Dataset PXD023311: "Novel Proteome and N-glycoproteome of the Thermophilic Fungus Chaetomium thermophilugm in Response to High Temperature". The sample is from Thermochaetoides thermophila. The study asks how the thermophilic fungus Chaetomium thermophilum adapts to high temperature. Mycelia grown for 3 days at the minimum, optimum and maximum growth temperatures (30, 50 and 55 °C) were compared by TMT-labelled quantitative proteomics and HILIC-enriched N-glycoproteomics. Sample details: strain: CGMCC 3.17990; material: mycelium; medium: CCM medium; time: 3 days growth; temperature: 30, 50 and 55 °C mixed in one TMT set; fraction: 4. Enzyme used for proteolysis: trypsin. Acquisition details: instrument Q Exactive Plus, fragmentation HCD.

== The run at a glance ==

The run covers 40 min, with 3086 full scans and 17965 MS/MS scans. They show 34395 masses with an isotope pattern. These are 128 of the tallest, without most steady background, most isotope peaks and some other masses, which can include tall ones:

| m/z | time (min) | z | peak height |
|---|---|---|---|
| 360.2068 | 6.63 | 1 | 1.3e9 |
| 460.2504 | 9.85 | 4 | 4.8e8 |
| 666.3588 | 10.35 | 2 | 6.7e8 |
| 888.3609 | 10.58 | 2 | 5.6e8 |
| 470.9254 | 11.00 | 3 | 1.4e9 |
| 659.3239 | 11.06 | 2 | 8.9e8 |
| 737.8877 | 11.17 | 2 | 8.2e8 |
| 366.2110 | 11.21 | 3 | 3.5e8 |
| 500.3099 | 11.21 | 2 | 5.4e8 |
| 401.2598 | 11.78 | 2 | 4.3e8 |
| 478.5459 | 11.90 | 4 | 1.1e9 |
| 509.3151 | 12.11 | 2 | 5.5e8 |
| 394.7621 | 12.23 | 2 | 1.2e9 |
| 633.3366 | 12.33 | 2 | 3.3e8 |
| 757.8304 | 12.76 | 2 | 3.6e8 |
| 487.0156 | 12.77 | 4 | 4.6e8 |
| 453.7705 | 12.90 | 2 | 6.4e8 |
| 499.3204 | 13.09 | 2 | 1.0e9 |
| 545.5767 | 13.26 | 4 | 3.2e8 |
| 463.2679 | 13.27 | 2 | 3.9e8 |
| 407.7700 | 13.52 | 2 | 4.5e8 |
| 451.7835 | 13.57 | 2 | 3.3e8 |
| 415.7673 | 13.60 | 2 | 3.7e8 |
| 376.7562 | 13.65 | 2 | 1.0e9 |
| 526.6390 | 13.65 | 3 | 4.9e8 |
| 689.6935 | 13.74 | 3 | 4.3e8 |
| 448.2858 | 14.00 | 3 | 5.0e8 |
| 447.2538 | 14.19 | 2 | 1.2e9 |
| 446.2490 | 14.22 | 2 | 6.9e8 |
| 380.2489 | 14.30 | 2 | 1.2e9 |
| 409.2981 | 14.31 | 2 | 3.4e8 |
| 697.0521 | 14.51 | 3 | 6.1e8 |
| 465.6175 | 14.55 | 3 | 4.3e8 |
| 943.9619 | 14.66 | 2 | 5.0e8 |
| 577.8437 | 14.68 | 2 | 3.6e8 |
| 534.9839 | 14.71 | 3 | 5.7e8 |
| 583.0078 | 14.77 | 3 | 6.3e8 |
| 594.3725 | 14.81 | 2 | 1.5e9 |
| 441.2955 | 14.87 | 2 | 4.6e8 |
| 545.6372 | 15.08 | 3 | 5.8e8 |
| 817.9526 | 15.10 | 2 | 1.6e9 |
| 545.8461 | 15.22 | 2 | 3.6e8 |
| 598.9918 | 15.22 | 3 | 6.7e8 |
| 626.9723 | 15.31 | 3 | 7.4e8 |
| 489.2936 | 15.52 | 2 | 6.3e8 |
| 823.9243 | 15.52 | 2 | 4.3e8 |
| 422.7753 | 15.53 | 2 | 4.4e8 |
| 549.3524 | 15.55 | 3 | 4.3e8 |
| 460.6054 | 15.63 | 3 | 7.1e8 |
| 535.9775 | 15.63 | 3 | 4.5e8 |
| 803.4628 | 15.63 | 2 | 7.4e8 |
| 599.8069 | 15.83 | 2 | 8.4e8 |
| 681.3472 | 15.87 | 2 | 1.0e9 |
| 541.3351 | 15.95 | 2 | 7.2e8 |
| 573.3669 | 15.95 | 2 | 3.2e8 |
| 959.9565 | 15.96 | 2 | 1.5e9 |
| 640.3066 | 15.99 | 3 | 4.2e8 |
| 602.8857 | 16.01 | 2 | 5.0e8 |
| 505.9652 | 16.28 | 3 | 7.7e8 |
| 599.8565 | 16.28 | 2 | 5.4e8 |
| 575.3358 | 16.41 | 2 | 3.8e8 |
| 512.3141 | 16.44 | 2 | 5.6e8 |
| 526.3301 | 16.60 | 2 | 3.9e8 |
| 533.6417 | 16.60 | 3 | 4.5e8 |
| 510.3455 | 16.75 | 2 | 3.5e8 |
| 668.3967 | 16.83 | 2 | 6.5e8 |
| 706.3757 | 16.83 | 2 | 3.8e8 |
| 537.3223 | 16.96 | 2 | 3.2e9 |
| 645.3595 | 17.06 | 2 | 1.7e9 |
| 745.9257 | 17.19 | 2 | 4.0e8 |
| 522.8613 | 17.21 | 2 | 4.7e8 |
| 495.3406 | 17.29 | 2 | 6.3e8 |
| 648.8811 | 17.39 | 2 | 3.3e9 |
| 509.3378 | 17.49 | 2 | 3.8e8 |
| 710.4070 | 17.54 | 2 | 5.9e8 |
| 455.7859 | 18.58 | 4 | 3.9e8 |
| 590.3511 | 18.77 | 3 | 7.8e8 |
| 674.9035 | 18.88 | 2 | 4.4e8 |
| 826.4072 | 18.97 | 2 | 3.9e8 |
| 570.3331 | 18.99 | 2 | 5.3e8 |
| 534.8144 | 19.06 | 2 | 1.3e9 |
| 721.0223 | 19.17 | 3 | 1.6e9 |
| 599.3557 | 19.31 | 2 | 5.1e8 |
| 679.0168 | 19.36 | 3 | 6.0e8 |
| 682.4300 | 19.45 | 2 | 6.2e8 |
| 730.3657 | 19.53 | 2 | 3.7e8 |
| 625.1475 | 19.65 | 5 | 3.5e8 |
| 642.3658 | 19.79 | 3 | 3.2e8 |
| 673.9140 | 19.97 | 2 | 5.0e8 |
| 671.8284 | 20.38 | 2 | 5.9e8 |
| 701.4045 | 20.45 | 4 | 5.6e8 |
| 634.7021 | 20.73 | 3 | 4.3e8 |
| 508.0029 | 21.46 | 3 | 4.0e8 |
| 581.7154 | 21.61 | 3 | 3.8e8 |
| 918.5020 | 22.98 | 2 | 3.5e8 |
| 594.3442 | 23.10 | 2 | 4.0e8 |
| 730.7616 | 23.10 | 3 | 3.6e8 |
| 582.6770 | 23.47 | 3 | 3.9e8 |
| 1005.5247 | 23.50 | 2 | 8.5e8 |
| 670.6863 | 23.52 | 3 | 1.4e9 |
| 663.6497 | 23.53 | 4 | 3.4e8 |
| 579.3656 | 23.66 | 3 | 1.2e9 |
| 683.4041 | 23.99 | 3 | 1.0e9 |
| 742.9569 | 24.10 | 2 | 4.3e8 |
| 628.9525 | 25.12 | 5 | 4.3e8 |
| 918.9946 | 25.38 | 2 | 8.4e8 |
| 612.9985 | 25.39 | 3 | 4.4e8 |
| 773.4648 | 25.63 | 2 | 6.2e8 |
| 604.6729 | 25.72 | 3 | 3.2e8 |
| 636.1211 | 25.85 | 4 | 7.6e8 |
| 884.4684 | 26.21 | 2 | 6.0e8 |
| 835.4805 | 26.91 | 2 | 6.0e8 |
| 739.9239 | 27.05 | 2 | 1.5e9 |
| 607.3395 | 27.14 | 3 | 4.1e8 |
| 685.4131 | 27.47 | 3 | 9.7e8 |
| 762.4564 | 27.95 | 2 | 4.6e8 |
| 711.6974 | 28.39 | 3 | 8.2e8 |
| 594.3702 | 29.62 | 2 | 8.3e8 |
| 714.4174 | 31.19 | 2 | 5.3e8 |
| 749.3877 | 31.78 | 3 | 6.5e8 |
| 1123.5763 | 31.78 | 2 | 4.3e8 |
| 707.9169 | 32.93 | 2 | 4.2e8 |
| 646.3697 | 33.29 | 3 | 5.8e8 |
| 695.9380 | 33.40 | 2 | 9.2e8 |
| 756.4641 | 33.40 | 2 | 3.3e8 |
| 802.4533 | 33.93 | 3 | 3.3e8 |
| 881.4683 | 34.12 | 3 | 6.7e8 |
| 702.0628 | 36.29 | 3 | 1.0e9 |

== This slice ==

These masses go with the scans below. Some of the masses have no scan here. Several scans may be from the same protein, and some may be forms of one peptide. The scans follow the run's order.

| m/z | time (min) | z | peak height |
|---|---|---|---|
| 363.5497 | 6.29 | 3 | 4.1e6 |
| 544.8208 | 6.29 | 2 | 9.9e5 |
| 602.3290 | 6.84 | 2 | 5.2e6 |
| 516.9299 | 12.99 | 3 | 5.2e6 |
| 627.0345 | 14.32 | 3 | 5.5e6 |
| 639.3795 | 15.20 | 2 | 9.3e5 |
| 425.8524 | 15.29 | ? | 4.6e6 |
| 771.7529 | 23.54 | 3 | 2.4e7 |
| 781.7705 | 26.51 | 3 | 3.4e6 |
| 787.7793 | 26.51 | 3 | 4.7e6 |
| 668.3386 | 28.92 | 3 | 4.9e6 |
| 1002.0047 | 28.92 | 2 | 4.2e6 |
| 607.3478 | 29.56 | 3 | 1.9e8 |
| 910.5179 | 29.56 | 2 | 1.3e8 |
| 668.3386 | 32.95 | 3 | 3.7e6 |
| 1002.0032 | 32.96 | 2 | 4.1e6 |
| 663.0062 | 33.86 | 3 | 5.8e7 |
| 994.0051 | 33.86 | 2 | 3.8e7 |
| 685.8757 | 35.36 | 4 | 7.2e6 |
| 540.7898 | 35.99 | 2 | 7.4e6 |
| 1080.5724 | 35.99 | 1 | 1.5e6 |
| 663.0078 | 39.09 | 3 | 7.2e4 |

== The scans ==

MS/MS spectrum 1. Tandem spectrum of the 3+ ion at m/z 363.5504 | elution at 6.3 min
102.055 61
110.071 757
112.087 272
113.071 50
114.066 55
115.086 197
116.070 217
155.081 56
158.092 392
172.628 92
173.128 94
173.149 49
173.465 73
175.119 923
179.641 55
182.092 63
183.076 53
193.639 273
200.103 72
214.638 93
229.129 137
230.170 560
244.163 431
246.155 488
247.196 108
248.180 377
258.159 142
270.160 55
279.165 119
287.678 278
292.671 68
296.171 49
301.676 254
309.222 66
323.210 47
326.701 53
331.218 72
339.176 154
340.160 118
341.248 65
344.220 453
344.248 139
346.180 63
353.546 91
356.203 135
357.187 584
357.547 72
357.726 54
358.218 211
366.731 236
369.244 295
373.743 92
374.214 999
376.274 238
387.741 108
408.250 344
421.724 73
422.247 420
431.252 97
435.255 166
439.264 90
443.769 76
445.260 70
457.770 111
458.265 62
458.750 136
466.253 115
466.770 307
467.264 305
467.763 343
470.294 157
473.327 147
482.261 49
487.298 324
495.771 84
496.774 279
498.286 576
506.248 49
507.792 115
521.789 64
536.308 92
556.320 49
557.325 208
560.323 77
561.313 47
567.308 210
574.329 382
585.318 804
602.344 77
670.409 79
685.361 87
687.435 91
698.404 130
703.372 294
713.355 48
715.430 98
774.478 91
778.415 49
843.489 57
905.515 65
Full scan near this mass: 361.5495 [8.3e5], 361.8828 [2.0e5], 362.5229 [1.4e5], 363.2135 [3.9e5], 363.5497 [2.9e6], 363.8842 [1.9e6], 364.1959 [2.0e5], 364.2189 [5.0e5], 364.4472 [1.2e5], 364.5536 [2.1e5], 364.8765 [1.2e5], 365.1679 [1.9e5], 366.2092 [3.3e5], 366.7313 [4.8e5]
Fragment assignments:
175.12: y1 +R
246.16: y2 +A
374.21: y3 +Q
487.30: y4 +I
574.33: y5 +S
703.37: y6 +E
193.64: b1^2 +[+229.1629]-R
258.16: b2^2 +E
602.34: b3 +S
301.68: b3^2
715.43: b4 +I
358.22: b4^2
843.49: b5 +Q
422.25: b5^2
457.77: b6^2 +A
158.09: y1-NH3
229.13: y2-NH3
356.20: y3-H2O
357.19: y3-NH3
556.32: y5-H2O
685.36: y6-H2O
498.29: b2-NH3
585.32: b3-NH3
292.67: b3-H2O^2
698.40: b4-NH3
687.44: a4
357.55: p-H2O^3
200.10: internal QA
102.06: E immonium
112.09: R-NH3 immonium
230.17: tag ion
Ranked matches:
  [+229.1629]-RESIQAR - 0.99

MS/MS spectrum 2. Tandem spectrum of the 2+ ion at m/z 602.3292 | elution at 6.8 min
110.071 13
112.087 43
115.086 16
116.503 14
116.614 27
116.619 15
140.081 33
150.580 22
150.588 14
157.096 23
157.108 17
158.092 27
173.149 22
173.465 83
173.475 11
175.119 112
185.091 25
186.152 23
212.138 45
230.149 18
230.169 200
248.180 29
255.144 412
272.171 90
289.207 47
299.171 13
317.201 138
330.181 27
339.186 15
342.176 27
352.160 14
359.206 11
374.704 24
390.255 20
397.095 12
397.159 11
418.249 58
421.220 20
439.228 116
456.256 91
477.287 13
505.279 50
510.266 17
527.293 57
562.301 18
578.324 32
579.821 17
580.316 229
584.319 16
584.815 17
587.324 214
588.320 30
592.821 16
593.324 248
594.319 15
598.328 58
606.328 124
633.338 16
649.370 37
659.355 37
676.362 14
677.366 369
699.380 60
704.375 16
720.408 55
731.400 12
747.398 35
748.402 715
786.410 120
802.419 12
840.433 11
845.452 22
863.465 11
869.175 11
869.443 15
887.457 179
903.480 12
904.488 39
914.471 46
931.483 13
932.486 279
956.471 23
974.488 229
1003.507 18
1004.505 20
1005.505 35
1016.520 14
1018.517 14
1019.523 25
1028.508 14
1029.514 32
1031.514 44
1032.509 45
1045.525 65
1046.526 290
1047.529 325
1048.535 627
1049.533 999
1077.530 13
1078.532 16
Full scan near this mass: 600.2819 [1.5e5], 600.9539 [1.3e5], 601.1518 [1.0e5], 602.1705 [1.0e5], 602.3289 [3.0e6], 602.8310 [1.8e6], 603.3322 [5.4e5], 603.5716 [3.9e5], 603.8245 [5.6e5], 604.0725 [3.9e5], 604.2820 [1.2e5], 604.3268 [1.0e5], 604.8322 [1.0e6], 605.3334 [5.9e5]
Fragment assignments:
175.12: y1 +R
272.17: y2 +P
359.21: y3 +S
456.26: y4 +P
527.29: y5 +A
598.33: y6 +A
699.38: y7 +T
786.41: y8 +S
887.46: y9 +T
317.20: b1 +[+229.1629]-S
418.25: b2 +T
505.28: b3 +S
606.33: b4 +T
677.37: b5 +A
748.40: b6 +A
845.45: b7 +P
932.49: b8 +S
157.11: y1-H2O
158.09: y1-NH3
255.14: y2-NH3
342.18: y3-NH3
439.23: y4-NH3
510.27: y5-NH3
580.32: y6-H2O
869.44: y9-H2O
588.32: b4-H2O
659.36: b5-H2O
914.47: b8-H2O
289.21: a1
390.26: a2
477.29: a3
649.37: a5
720.41: a6
904.49: a8
593.32: p-H2O^2
157.10: internal PS-CO
185.09: internal PS
112.09: R-NH3 immonium
230.17: tag ion
Ranked matches:
  [+229.1629]-STSTAAPSPR - 0.99

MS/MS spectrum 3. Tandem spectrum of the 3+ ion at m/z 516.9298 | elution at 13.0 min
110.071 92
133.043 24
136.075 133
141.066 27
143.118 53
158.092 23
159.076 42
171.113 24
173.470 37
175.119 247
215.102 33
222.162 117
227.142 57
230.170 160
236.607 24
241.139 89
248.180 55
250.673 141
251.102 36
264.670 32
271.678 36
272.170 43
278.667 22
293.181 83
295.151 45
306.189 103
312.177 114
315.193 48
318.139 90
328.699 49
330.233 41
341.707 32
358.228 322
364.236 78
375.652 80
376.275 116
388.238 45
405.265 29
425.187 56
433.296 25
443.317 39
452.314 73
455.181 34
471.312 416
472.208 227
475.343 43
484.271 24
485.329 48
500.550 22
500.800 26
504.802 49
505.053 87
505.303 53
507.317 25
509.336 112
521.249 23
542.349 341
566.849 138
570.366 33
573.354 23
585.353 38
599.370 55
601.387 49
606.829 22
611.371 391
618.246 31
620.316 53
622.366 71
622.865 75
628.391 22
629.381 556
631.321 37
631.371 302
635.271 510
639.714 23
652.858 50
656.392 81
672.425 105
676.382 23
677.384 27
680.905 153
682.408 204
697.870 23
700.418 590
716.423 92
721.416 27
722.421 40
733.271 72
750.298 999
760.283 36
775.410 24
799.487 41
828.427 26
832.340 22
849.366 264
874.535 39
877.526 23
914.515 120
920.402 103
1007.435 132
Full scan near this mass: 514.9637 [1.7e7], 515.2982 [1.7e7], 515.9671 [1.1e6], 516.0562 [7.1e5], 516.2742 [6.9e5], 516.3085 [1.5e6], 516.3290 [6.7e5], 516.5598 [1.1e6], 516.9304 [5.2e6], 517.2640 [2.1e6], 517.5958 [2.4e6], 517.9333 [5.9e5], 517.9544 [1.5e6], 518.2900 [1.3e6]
Fragment assignments:
175.12: y1 +R
312.18: y2 +H
472.21: y3 +C[+57.0215]
236.61: y3^2
635.27: y4 +Y
318.14: y4^2
750.30: y5 +D
375.65: y5^2
849.37: y6 +V
425.19: y6^2
920.40: y7 +A
1007.44: y8 +S
358.23: b1 +[+229.1629]-Q
471.31: b2 +I
542.35: b3 +A
629.38: b4 +S
700.42: b5 +A
799.49: b6 +V
914.52: b7 +D
158.09: y1-NH3
295.15: y2-NH3
455.18: y3-NH3
618.25: y4-NH3
733.27: y5-NH3
832.34: y6-NH3
611.37: b4-H2O
682.41: b5-H2O
330.23: a1
443.32: a2
601.39: a4
672.43: a5
141.07: internal AS-H2O
143.12: internal AV-CO
159.08: internal AS
171.11: internal AV
215.10: internal VD
110.07: H immonium
133.04: C(cam) immonium
136.08: Y immonium
230.17: tag ion
Ranked matches:
  [+229.1629]-QIASAVDYC[+57.0215]HR - 0.99

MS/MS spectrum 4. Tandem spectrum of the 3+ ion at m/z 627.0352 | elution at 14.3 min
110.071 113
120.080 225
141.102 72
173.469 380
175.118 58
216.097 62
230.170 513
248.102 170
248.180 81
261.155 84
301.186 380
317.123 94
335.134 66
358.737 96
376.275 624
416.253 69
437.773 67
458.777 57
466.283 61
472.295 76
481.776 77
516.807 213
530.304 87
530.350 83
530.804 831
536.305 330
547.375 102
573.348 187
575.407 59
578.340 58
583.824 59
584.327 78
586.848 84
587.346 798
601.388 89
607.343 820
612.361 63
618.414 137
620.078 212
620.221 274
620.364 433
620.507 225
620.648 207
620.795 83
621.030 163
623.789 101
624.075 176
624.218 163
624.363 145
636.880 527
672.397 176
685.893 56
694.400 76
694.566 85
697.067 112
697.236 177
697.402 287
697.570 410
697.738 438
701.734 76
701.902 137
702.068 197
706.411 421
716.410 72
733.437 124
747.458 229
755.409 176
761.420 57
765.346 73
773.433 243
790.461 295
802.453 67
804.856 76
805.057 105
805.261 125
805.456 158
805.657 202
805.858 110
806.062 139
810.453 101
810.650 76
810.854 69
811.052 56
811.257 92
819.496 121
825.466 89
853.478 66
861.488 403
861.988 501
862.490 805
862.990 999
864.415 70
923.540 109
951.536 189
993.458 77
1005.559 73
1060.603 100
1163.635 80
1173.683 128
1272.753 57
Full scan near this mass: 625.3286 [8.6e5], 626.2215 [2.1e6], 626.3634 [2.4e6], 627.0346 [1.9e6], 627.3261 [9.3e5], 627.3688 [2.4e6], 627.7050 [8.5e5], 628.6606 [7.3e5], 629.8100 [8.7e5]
Fragment assignments:
376.28: y1 +K[+229.1629]
536.31: y2 +C[+57.0215]
607.34: y3 +A
706.41: y4 +V
819.50: y5 +L
1005.56: y7 +GE
1163.64: y9 +GT
358.74: b2^2 +[+229.1629]-K[+229.1629]E
437.77: b4^2 +GT
466.28: b5^2 +G
1060.60: b6 +E
530.80: b6^2
1173.68: b7 +L
587.35: b7^2
1272.75: b8 +V
636.88: b8^2
672.40: b9^2 +A
578.34: b7-H2O^2
621.03: p-H2O^3
216.10: internal GTG
230.17: tag ion
Ranked matches:
  [+229.1629]-K[+229.1629]EGTGELVAC[+57.0215]K[+229.1629] - 0.99

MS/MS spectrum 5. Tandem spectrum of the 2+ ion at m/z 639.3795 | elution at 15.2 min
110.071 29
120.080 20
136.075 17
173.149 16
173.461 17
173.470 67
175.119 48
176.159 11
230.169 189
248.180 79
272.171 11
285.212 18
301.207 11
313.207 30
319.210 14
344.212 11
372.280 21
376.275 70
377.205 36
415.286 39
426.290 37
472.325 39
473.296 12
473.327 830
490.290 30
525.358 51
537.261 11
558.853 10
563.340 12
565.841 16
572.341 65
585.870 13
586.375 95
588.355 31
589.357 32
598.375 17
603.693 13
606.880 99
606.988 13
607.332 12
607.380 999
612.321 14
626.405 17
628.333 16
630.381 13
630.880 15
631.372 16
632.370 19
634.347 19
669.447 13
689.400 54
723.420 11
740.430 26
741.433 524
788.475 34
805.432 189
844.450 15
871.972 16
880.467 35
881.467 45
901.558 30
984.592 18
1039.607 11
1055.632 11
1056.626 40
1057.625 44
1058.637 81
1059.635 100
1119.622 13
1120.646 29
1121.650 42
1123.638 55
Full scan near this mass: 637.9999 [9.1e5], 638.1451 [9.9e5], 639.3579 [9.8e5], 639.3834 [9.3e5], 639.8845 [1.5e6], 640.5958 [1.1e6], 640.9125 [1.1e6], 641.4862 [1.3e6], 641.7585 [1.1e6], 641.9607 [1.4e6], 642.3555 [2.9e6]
Fragment assignments:
376.28: y1 +K[+229.1629]
473.33: y2 +P
588.36: y3 +D
689.40: y4 +T
788.48: y5 +V
901.56: y6 +L
377.21: b1 +[+229.1629]-M[+15.9949]
490.29: b2 +L
589.36: b3 +V
805.43: b5 +TD
426.29: b2-CH4SO
525.36: b3-CH4SO
626.41: b4-CH4SO
741.43: b5-CH4SO
607.38: p-CH4SO^2
630.38: p-H2O^2
230.17: tag ion
630.88: p-H2O^2 iso1
Ranked matches:
  [+229.1629]-M[+15.9949]LVTDPK[+229.1629] - 0.99

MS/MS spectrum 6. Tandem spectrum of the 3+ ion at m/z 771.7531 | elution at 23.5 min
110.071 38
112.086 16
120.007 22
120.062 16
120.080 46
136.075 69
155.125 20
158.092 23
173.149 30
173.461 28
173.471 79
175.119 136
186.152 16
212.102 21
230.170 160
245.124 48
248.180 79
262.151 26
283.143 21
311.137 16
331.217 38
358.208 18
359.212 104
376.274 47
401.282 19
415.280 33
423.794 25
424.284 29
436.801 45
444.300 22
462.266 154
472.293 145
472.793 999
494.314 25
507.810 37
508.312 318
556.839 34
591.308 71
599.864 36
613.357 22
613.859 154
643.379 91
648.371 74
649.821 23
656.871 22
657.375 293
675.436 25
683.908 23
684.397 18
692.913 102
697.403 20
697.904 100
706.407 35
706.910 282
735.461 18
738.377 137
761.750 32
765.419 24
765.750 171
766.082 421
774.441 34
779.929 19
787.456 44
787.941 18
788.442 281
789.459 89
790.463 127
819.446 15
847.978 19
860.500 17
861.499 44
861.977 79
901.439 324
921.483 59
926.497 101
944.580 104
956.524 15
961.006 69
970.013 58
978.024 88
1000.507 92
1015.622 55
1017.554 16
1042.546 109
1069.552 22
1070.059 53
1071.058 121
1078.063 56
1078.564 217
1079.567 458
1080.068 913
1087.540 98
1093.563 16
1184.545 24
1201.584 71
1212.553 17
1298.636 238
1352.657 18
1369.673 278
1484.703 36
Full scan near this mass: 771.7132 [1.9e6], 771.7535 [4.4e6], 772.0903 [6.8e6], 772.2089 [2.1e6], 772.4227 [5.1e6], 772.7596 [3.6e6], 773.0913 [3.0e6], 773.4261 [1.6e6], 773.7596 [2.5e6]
Fragment assignments:
175.12: y1 +R
262.15: y2 +S
462.27: y4 +SL
591.31: y5 +E
738.38: y6 +F
901.44: y7 +Y
1000.51: y8 +V
1087.54: y9 +S
1201.58: y10 +N
1298.64: y11 +P
649.82: y11^2
1369.67: y12 +A
1484.70: y13 +D
921.48: y14^2 +K[+229.1629]
978.02: y15^2 +L
359.21: b1 +[+229.1629]-E
472.29: b2 +L
415.28: b3^2 +K[+229.1629]
944.58: b4 +D
472.79: b4^2
1015.62: b5 +A
508.31: b5^2
556.84: b6^2 +P
613.86: b7^2 +N
657.38: b8^2 +S
706.91: b9^2 +V
788.44: b10^2 +Y
861.98: b11^2 +F
926.50: b12^2 +E
970.01: b13^2 +S
158.09: y1-NH3
245.12: y2-NH3
358.21: y3-NH3
1352.66: y12-NH3
648.37: b8-H2O^2
697.90: b9-H2O^2
779.93: b10-NH3^2
961.01: b13-H2O^2
1017.55: b14-H2O^2
331.22: a1
444.30: a2
765.75: p-H2O^3
766.08: p-NH3^3
212.10: internal PN
283.14: internal YF-CO
311.14: internal YF
112.09: R-NH3 immonium
120.08: F immonium
136.08: Y immonium
230.17: tag ion
Ranked matches:
  [+229.1629]-ELK[+229.1629]DAPNSVYFESLSR - 0.99

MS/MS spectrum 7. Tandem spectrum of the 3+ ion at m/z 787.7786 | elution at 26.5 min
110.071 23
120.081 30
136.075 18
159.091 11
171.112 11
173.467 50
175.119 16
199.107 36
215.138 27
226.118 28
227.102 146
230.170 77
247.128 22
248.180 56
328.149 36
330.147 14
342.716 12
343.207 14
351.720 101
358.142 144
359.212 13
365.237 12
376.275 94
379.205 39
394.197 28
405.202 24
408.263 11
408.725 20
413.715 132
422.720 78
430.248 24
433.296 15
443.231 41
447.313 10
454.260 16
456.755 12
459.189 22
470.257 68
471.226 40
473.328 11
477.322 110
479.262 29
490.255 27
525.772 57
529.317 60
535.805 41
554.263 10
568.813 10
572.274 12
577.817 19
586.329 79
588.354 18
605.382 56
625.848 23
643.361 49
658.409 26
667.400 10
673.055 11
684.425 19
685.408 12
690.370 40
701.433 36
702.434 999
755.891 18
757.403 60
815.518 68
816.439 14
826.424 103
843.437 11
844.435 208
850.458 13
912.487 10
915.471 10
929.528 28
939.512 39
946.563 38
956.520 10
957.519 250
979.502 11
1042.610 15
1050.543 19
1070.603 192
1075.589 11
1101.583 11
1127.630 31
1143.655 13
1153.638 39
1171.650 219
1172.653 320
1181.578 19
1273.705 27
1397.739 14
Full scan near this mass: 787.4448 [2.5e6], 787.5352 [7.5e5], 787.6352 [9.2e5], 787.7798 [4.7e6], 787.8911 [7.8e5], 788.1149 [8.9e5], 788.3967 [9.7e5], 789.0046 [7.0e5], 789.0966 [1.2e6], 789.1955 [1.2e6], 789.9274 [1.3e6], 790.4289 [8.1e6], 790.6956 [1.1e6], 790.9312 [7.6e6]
Fragment assignments:
376.28: y1 +K[+229.1629]
477.32: y2 +T
605.38: y3 +Q
702.43: y4 +P
351.72: y4^2
815.52: y5 +I
408.26: y5^2
359.21: b1 +[+229.1629]-E
430.25: b2 +A
529.32: b3 +V
643.36: b4 +N
757.40: b5 +N
844.44: b6 +S
957.52: b7 +L
1070.60: b8 +L
1171.65: b9 +T
1397.74: b11 +PE
588.35: y3-NH3
684.43: y4-H2O
685.41: y4-NH3
342.72: y4-H2O^2
343.21: y4-NH3^2
850.46: y13-NH3^2
956.52: y15-H2O^2
826.42: b6-H2O
939.51: b7-H2O
1153.64: b9-H2O
816.44: a6
929.53: a7
1042.61: a8
1143.66: a9
171.11: internal AV
199.11: internal TP
215.14: internal LT
226.12: internal PQ
227.10: internal PE
328.15: internal TPE
230.17: tag ion
1172.65: b9 iso1
Ranked matches:
  [+229.1629]-EAVNNSLLTPEM[+15.9949]IPQTK[+229.1629] with an M+2 precursor - 0.85
  [+229.1629]-EAVNNSLLTP[+15.9949]EMIPQTK[+229.1629] with an M+2 precursor - 0.05
Same sequence; the site is what is uncertain.

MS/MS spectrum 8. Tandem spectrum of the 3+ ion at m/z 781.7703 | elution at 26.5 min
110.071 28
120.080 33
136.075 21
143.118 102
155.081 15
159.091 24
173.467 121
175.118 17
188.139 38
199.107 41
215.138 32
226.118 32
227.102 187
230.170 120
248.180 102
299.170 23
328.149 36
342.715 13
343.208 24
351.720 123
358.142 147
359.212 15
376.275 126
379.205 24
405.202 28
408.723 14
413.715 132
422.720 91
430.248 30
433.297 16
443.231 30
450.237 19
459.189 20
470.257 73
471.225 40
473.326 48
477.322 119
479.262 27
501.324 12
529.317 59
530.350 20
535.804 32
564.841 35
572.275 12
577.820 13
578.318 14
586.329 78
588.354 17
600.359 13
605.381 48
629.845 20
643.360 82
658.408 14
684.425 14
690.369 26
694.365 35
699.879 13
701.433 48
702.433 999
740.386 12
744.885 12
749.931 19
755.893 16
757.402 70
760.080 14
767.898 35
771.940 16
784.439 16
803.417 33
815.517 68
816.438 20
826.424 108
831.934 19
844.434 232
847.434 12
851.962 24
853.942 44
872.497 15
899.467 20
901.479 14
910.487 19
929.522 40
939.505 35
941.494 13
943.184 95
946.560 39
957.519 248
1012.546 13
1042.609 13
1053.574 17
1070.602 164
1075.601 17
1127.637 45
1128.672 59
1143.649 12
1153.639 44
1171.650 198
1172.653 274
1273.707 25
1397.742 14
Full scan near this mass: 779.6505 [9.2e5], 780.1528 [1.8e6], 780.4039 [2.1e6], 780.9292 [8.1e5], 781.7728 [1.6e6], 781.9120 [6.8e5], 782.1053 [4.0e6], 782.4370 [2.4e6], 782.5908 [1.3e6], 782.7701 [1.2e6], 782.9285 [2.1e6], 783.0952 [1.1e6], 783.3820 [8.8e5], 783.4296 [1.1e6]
Fragment assignments:
376.28: y1 +K[+229.1629]
477.32: y2 +T
605.38: y3 +Q
702.43: y4 +P
351.72: y4^2
815.52: y5 +I
946.56: y6 +M
1075.60: y7 +E
1172.65: y8 +P
1273.71: y9 +T
359.21: b1 +[+229.1629]-E
430.25: b2 +A
529.32: b3 +V
643.36: b4 +N
757.40: b5 +N
844.43: b6 +S
957.52: b7 +L
1070.60: b8 +L
1171.65: b9 +T
1397.74: b11 +PE
588.35: y3-NH3
684.43: y4-H2O
342.72: y4-H2O^2
343.21: y4-NH3^2
929.52: y6-NH3
577.82: y8-H2O^2
578.32: y8-NH3^2
826.42: b6-H2O
939.51: b7-H2O
1053.57: b8-NH3
1153.64: b9-H2O
501.32: a3
816.44: a6
1042.61: a8
1143.65: a9
199.11: internal TP
215.14: internal LT
226.12: internal PQ
227.10: internal PE
328.15: internal TPE
358.14: internal PEM
459.19: internal TPEM
471.23: internal PEMI
230.17: tag ion
Ranked matches:
  [+229.1629]-EAVNNSLLTPEMIPQTK[+229.1629] - 0.99

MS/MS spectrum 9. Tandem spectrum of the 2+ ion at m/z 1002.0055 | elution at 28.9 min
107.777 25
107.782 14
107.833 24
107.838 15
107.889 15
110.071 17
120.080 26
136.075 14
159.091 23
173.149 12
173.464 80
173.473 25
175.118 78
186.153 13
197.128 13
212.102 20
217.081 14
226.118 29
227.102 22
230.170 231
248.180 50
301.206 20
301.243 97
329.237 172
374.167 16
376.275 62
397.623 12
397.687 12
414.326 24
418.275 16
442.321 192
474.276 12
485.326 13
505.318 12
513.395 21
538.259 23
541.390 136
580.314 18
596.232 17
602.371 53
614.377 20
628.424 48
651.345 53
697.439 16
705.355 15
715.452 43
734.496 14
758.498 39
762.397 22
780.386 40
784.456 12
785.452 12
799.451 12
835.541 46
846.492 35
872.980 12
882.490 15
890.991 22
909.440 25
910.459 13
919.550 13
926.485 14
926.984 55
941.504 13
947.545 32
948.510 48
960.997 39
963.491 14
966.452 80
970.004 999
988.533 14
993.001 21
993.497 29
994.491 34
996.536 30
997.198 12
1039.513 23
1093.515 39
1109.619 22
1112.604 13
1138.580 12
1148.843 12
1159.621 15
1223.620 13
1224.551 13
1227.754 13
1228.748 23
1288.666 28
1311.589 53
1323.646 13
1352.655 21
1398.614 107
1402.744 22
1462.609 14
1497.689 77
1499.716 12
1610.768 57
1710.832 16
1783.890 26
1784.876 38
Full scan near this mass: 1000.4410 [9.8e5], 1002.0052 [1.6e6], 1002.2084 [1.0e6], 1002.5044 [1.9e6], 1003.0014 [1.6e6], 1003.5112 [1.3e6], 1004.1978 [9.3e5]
Fragment assignments:
175.12: y1 +R
538.26: y4 +FSE
651.35: y5 +I
780.39: y6 +E
1462.61: y12
329.24: b1 +[+229.1629]-V
442.32: b2 +L
541.39: b3 +V
628.42: b4 +S
715.45: b5 +S
846.49: b6 +M
947.55: b7 +T
1223.62: b9 +M[+15.9949]E
1352.66: b10 +E
374.17: y3-NH3
1093.52: y9-CH4SO
1224.55: y10-CH4SO
1311.59: y11-CH4SO
1398.61: y12-CH4SO
1497.69: y13-CH4SO
1610.77: y14-CH4SO
697.44: b5-H2O
1159.62: b9-CH4SO
1288.67: b10-CH4SO
301.24: a1
414.33: a2
513.40: a3
919.55: a7
970.00: p-CH4SO^2
993.00: p-H2O^2
993.50: p-NH3^2
120.08: F immonium
230.17: tag ion
Ranked matches:
  [+229.1629]-VLVSSMTM[+15.9949]EEIFSER - 0.99

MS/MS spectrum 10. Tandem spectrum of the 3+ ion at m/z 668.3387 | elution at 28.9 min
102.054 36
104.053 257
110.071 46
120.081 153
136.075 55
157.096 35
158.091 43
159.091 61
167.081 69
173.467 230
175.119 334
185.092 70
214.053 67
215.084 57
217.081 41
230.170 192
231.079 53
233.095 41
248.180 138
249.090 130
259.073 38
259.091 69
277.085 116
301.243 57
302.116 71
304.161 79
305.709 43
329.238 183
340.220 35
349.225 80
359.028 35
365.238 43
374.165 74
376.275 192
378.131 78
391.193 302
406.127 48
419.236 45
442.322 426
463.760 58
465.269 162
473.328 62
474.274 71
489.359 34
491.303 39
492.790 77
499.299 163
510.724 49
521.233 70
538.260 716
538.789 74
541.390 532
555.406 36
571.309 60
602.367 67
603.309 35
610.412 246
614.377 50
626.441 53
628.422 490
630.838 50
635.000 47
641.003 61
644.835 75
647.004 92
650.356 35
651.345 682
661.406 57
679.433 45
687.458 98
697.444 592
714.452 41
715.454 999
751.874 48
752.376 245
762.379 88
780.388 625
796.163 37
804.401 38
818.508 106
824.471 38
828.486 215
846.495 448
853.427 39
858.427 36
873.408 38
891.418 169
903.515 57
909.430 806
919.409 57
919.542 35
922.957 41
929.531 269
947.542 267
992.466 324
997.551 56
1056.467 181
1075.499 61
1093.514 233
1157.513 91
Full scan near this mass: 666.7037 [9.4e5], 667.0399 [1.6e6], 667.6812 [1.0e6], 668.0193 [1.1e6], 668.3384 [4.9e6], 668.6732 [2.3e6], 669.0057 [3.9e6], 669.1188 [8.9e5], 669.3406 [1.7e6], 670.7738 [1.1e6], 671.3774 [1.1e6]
Same neutral mass as scan 9, in a different charge state and at about the same time. Shared peaks include scan 9's b4, b5, b6, b7, y1, y4, y5 and y6.
Fragment assignments:
175.12: y1 +R
304.16: y2 +E
391.19: y3 +S
538.26: y4 +F
651.35: y5 +I
780.39: y6 +E
909.43: y7 +E
1056.47: y8 +M[+15.9949]
1157.51: y9 +T
329.24: b1 +[+229.1629]-V
442.32: b2 +L
541.39: b3 +V
628.42: b4 +S
715.45: b5 +S
846.50: b6 +M
947.54: b7 +T
158.09: y1-NH3
374.17: y3-NH3
521.23: y4-NH3
762.38: y6-H2O
891.42: y7-H2O
992.47: y8-CH4SO
1093.51: y9-CH4SO
610.41: b4-H2O
697.44: b5-H2O
828.49: b6-H2O
929.53: b7-H2O
301.24: a1
687.46: a5
919.54: a7
647.00: p-CH4SO^3
215.08: internal MT-H2O
217.08: internal SE
231.08: internal TM[+15.9949]-H2O
233.10: internal MT
249.09: internal TM[+15.9949]
259.07: internal M[+15.9949]E-H2O
259.09: internal EE
277.09: internal M[+15.9949]E
378.13: internal TM[+15.9949]E
406.13: internal M[+15.9949]EE
102.05: E immonium
104.05: M immonium
120.08: F immonium
230.17: tag ion
Ranked matches:
  [+229.1629]-VLVSSMTM[+15.9949]EEIFSER - 0.99

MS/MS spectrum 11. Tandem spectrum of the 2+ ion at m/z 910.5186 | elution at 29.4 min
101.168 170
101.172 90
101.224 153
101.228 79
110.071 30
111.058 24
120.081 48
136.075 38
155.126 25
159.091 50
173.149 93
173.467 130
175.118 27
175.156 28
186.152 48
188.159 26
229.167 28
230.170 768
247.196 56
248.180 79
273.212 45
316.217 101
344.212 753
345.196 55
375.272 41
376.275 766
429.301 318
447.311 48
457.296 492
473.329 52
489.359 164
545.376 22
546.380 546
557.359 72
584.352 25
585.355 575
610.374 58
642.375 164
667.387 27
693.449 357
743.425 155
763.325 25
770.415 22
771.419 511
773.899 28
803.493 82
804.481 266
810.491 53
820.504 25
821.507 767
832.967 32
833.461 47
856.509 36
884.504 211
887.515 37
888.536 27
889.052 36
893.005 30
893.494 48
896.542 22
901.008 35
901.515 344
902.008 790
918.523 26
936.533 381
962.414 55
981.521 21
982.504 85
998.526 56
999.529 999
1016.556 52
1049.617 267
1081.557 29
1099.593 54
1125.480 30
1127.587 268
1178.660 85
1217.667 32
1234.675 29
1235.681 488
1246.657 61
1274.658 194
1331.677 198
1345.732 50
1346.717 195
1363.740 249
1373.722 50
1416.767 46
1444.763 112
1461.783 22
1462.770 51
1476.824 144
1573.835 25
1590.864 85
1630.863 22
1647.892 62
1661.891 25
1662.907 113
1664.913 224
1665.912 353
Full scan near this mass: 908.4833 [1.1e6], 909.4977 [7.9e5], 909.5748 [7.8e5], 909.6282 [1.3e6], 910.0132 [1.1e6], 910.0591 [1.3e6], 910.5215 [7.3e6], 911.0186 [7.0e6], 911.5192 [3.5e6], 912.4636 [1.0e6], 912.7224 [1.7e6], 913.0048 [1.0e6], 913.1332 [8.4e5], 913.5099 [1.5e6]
Fragment assignments:
376.28: y1 +K[+229.1629]
489.36: y2 +L
546.38: y3 +G
693.45: y4 +F
821.51: y5 +Q
936.53: y6 +D
1049.62: y7 +L
1178.66: y8 +E
1235.68: y9 +G
1363.74: y10 +Q
1476.82: y11 +I
344.21: b1 +[+229.1629]-N
457.30: b2 +I
585.36: b3 +Q
642.38: b4 +G
771.42: b5 +E
884.50: b6 +L
999.53: b7 +D
1127.59: b8 +Q
1274.66: b9 +F
1331.68: b10 +G
1444.76: b11 +L
804.48: y5-NH3
918.52: y6-H2O
1217.67: y9-H2O
1345.73: y10-H2O
1346.72: y10-NH3
981.52: b7-H2O
982.50: b7-NH3
316.22: a1
429.30: a2
557.36: a3
743.43: a5
856.51: a6
1099.59: a8
1246.66: a9
1416.77: a11
901.52: p-H2O^2
902.01: p-NH3^2
120.08: F immonium
230.17: tag ion
Ranked matches:
  [+229.1629]-NIQGELDQFGLK[+229.1629] - 0.99

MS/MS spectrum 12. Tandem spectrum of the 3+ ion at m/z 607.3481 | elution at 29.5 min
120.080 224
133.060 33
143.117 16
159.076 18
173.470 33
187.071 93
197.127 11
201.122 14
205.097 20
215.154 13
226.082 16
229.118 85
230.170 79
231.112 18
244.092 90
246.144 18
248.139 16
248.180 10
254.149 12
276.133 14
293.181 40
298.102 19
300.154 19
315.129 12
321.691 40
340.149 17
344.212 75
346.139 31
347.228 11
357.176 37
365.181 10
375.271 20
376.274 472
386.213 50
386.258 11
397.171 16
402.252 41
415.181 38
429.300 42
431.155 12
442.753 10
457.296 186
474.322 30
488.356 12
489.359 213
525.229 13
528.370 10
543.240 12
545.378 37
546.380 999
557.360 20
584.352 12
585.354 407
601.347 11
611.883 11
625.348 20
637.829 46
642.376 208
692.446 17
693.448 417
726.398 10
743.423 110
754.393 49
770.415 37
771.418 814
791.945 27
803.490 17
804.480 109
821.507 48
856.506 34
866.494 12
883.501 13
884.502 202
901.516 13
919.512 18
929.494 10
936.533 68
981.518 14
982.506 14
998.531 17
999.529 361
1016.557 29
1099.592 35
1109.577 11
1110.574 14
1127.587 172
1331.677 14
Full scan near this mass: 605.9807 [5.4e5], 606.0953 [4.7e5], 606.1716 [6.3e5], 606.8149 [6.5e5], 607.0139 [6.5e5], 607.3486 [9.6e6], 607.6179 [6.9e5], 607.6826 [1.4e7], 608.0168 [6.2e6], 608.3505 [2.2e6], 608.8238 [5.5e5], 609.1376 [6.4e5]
The same neutral mass as scan 11, in a different charge state and at about the same time. Recurring here: that scan's b8, b10, y1, y2, y3, y4, y5 and y6.
Fragment assignments:
376.27: y1 +K[+229.1629]
489.36: y2 +L
546.38: y3 +G
693.45: y4 +F
347.23: y4^2
821.51: y5 +Q
936.53: y6 +D
344.21: b1 +[+229.1629]-N
457.30: b2 +I
585.35: b3 +Q
642.38: b4 +G
771.42: b5 +E
884.50: b6 +L
999.53: b7 +D
1127.59: b8 +Q
1331.68: b10 +FG
528.37: y3-H2O
804.48: y5-NH3
919.51: y6-NH3
625.35: b4-NH3
754.39: b5-NH3
866.49: b6-H2O
981.52: b7-H2O
982.51: b7-NH3
1109.58: b8-H2O
429.30: a2
557.36: a3
743.42: a5
856.51: a6
1099.59: a8
601.35: p-H2O^3
159.08: internal GE-CO
187.07: internal GE
201.12: internal LD-CO
205.10: internal FG
229.12: internal LD
244.09: internal DQ
248.14: internal QF-CO
276.13: internal QF
300.15: internal GEL
315.13: internal QGE
357.18: internal LDQ
415.18: internal GELD
120.08: F immonium
230.17: tag ion
1110.57: b8-H2O iso1
Ranked matches:
  [+229.1629]-NIQGELDQFGLK[+229.1629] - 0.99

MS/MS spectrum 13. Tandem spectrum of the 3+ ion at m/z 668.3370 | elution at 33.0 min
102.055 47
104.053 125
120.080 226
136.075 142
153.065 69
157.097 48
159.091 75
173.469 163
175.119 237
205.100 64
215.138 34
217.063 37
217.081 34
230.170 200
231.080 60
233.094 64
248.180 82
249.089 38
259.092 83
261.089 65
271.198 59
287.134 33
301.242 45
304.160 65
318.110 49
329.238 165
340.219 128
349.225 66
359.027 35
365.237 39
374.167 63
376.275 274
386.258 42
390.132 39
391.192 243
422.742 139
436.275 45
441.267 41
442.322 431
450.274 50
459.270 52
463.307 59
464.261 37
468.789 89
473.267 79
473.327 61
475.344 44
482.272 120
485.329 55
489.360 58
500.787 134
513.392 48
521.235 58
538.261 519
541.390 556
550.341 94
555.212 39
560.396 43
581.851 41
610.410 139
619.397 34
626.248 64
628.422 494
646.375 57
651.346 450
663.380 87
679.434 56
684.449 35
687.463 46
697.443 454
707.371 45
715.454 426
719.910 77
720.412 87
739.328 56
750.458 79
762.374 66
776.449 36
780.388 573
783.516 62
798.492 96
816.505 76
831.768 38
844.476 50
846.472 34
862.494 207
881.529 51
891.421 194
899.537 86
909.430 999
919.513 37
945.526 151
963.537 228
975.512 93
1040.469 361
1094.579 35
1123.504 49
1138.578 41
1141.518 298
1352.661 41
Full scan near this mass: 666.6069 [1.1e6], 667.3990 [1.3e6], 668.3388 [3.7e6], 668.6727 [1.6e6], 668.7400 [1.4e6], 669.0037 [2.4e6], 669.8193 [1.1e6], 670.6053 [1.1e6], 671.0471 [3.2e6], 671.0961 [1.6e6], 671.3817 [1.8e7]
The same precursor as scan 10, but 4 min later. A modification may sit on another residue here, which would move the fragments between the two sites. The peaks in common include that scan's b5, y1, y2, y3, y4, y5, y6 and y7.
Fragment assignments:
175.12: y1 +R
304.16: y2 +E
391.19: y3 +S
538.26: y4 +F
651.35: y5 +I
780.39: y6 +E
909.43: y7 +E
1040.47: y8 +M
1141.52: y9 +T
329.24: b1 +[+229.1629]-V
442.32: b2 +L
541.39: b3 +V
628.42: b4 +S
715.45: b5 +S
862.49: b6 +M[+15.9949]
963.54: b7 +T
1094.58: b8 +M
1352.66: b10 +EE
287.13: y2-NH3
374.17: y3-NH3
521.24: y4-NH3
762.37: y6-H2O
891.42: y7-H2O
1123.50: y9-H2O
610.41: b4-H2O
697.44: b5-H2O
798.49: b6-CH4SO
844.48: b6-H2O
899.54: b7-CH4SO
945.53: b7-H2O
301.24: a1
513.39: a3
687.46: a5
205.10: internal TM-CO
217.08: internal SE
231.08: internal M[+15.9949]T-H2O
233.09: internal TM
249.09: internal M[+15.9949]T
259.09: internal EE
261.09: internal ME
390.13: internal MEE
102.06: E immonium
104.05: M immonium
120.08: F immonium
230.17: tag ion
Ranked matches:
  [+229.1629]-VLVSSM[+15.9949]TMEEIFSER - 0.99

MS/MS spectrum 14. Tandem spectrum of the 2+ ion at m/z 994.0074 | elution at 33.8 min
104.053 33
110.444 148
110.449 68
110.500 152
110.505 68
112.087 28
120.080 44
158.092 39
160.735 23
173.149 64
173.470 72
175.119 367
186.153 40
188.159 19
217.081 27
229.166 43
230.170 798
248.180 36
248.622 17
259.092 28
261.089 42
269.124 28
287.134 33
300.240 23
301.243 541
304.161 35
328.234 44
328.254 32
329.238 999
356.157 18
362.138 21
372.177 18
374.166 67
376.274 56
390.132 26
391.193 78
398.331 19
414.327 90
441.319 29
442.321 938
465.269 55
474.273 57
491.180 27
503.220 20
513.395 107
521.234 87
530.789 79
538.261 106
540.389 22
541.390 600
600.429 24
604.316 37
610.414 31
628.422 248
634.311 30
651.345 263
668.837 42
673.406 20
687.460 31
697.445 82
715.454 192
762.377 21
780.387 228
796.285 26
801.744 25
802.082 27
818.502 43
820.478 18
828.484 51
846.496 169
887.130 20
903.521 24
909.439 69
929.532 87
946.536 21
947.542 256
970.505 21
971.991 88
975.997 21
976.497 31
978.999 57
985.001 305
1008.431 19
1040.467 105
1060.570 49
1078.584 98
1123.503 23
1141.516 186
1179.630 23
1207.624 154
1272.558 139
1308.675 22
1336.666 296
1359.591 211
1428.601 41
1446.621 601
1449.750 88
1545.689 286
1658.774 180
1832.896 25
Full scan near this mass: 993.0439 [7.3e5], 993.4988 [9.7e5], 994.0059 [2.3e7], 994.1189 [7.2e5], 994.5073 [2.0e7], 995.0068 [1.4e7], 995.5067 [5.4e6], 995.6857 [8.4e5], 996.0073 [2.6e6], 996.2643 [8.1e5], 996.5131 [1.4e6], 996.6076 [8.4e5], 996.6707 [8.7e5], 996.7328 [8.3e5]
Relative to scan 13, this peptide measures about 15.99 Da lighter. Shared peaks include scan 13's y1, y2, y3, y4, y5, y6, y8 and y9. Shifted by that mass: scan 13's b6 to 846.50, b7 to 947.54, b8 to 1078.58, b10 to 1336.67.
Fragment assignments:
175.12: y1 +R
304.16: y2 +E
391.19: y3 +S
538.26: y4 +F
651.35: y5 +I
780.39: y6 +E
1040.47: y8 +ME
1141.52: y9 +T
1272.56: y10 +M
1359.59: y11 +S
1446.62: y12 +S
1545.69: y13 +V
1658.77: y14 +L
329.24: b1 +[+229.1629]-V
442.32: b2 +L
541.39: b3 +V
628.42: b4 +S
715.45: b5 +S
846.50: b6 +M
947.54: b7 +T
1078.58: b8 +M
1207.62: b9 +E
1336.67: b10 +E
1449.75: b11 +I
158.09: y1-NH3
287.13: y2-NH3
374.17: y3-NH3
521.23: y4-NH3
762.38: y6-H2O
1123.50: y9-H2O
1428.60: y12-H2O
610.41: b4-H2O
697.45: b5-H2O
828.48: b6-H2O
929.53: b7-H2O
1060.57: b8-H2O
301.24: a1
414.33: a2
513.40: a3
600.43: a4
687.46: a5
818.50: a6
1179.63: a9
1308.68: a10
985.00: p-H2O^2
217.08: internal SE
259.09: internal EE
261.09: internal ME
362.14: internal TME
372.18: internal EEI
390.13: internal MEE
491.18: internal TMEE
104.05: M immonium
112.09: R-NH3 immonium
120.08: F immonium
230.17: tag ion
Ranked matches:
  [+229.1629]-VLVSSMTMEEIFSER - 0.99

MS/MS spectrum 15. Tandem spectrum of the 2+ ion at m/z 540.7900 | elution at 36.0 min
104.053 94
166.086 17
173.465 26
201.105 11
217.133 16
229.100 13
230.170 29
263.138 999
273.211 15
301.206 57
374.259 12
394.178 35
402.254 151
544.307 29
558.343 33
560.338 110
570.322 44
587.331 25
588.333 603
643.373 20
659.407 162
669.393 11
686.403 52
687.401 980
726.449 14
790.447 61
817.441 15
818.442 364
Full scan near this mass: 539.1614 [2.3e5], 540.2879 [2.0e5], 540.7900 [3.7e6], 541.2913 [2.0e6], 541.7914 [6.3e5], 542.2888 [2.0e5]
Fragment assignments:
166.09: y1 +F
263.14: y2 +P
394.18: y3 +M
301.21: b1 +[+229.1629]-A
402.25: b2 +T
588.33: b3 +W
687.40: b4 +V
818.44: b5 +M
570.32: b3-H2O
669.39: b4-H2O
273.21: a1
374.26: a2
560.34: a3
659.41: a4
790.45: a5
201.11: internal MP-CO
229.10: internal MP
104.05: M immonium
230.17: tag ion
Ranked matches:
  [+229.1629]-ATWVMPF - 0.99

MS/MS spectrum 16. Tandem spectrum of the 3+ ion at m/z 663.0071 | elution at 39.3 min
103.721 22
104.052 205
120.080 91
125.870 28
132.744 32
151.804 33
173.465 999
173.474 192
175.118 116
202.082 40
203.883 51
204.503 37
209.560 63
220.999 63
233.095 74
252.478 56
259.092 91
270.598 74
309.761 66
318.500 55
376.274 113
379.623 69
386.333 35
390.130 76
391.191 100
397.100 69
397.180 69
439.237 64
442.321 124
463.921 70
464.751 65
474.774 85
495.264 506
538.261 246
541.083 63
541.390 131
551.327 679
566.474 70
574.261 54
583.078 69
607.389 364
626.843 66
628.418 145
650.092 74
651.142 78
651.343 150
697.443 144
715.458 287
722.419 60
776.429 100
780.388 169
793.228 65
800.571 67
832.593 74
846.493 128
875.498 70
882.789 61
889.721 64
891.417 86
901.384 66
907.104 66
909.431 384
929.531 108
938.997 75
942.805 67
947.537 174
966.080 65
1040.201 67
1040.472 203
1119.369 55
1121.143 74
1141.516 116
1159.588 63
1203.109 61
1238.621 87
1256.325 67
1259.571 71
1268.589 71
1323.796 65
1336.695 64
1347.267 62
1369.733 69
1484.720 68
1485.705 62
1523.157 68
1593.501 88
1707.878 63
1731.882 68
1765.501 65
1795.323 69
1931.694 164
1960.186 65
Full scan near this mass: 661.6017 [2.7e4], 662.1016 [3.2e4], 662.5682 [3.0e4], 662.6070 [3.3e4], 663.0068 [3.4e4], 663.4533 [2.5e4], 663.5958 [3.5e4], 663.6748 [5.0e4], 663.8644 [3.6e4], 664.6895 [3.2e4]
Same neutral mass as scan 14, in a different charge state, but 5 min later. Recurring here: scan 14's b7, y1, y3, y4, y5, y6, y8 and y9.
Fragment assignments:
175.12: y1 +R
391.19: y3 +SE
538.26: y4 +F
651.34: y5 +I
780.39: y6 +E
909.43: y7 +E
1040.47: y8 +M
1141.52: y9 +T
442.32: b2 +[+229.1629]-VL
541.39: b3 +V
628.42: b4 +S
715.46: b5 +S
846.49: b6 +M
947.54: b7 +T
891.42: y7-H2O
697.44: b5-H2O
929.53: b7-H2O
390.13: internal MEE
104.05: M immonium
120.08: F immonium
Ranked matches:
  [+229.1629]-VLVSSMTMEEIFSER - 0.99

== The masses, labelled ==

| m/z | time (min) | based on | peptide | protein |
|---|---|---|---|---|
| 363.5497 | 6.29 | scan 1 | [+229.1629]-RESIQAR | non-specific serine/threonine protein kinase (G0SA62) |
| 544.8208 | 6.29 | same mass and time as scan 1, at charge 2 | [+229.1629]-RESIQAR | non-specific serine/threonine protein kinase (G0SA62) |
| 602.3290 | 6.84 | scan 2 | [+229.1629]-STSTAAPSPR | non-specific serine/threonine protein kinase (G0SA62) |
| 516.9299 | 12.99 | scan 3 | [+229.1629]-QIASAVDYC[+57.0215]HR | non-specific serine/threonine protein kinase (G0SA62) |
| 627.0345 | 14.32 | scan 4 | [+229.1629]-K[+229.1629]EGTGELVAC[+57.0215]K[+229.1629] | non-specific serine/threonine protein kinase (G0SA62) |
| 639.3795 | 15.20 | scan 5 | [+229.1629]-M[+15.9949]LVTDPK[+229.1629] | non-specific serine/threonine protein kinase (G0SA62) |
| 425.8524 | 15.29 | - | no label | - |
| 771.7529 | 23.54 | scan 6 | [+229.1629]-ELK[+229.1629]DAPNSVYFESLSR | Band 7 domain-containing protein (G0S372) |
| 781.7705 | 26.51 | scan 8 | [+229.1629]-EAVNNSLLTPEMIPQTK[+229.1629] | non-specific serine/threonine protein kinase (G0SA62) |
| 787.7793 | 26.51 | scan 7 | [+229.1629]-EAVNNSLLTPEM[+15.9949]IPQTK[+229.1629] with an M+2 precursor (site uncertain) | non-specific serine/threonine protein kinase (G0SA62) |
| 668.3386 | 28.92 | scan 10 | [+229.1629]-VLVSSMTM[+15.9949]EEIFSER | Band 7 domain-containing protein (G0S372) |
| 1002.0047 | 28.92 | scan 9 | [+229.1629]-VLVSSMTM[+15.9949]EEIFSER | Band 7 domain-containing protein (G0S372) |
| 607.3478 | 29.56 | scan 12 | [+229.1629]-NIQGELDQFGLK[+229.1629] | Band 7 domain-containing protein (G0S372) |
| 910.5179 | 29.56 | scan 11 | [+229.1629]-NIQGELDQFGLK[+229.1629] | Band 7 domain-containing protein (G0S372) |
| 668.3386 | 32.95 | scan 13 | [+229.1629]-VLVSSM[+15.9949]TMEEIFSER | Band 7 domain-containing protein (G0S372) |
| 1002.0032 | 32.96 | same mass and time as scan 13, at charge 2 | [+229.1629]-VLVSSM[+15.9949]TMEEIFSER | Band 7 domain-containing protein (G0S372) |
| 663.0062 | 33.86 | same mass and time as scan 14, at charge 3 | [+229.1629]-VLVSSMTMEEIFSER | Band 7 domain-containing protein (G0S372) |
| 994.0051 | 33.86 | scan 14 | [+229.1629]-VLVSSMTMEEIFSER | Band 7 domain-containing protein (G0S372) |
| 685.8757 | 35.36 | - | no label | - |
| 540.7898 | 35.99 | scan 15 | [+229.1629]-ATWVMPF | Band 7 domain-containing protein (G0S372) |
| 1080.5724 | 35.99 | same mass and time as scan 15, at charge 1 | [+229.1629]-ATWVMPF | Band 7 domain-containing protein (G0S372) |
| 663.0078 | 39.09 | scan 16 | [+229.1629]-VLVSSMTMEEIFSER | Band 7 domain-containing protein (G0S372) |

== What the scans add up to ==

- Scans 1, 2, 3, 4, 5, 7 and 8: 6 peptides of non-specific serine/threonine protein kinase (CTHT_0041130, G0SA62, Chaetomium thermophilum). These scans cover residues 58-67, 133-143, 232-242, 360-366, 587-603 and 656-662 of its 853 residues.
- Scans 6, 9, 10, 11, 12, 13, 14, 15 and 16: 4 peptides of Band 7 domain-containing protein (CTHT_0019930, G0S372, Chaetomium thermophilum). These scans cover residues 29-35, 151-165, 175-186 and 194-209 of its 582 residues.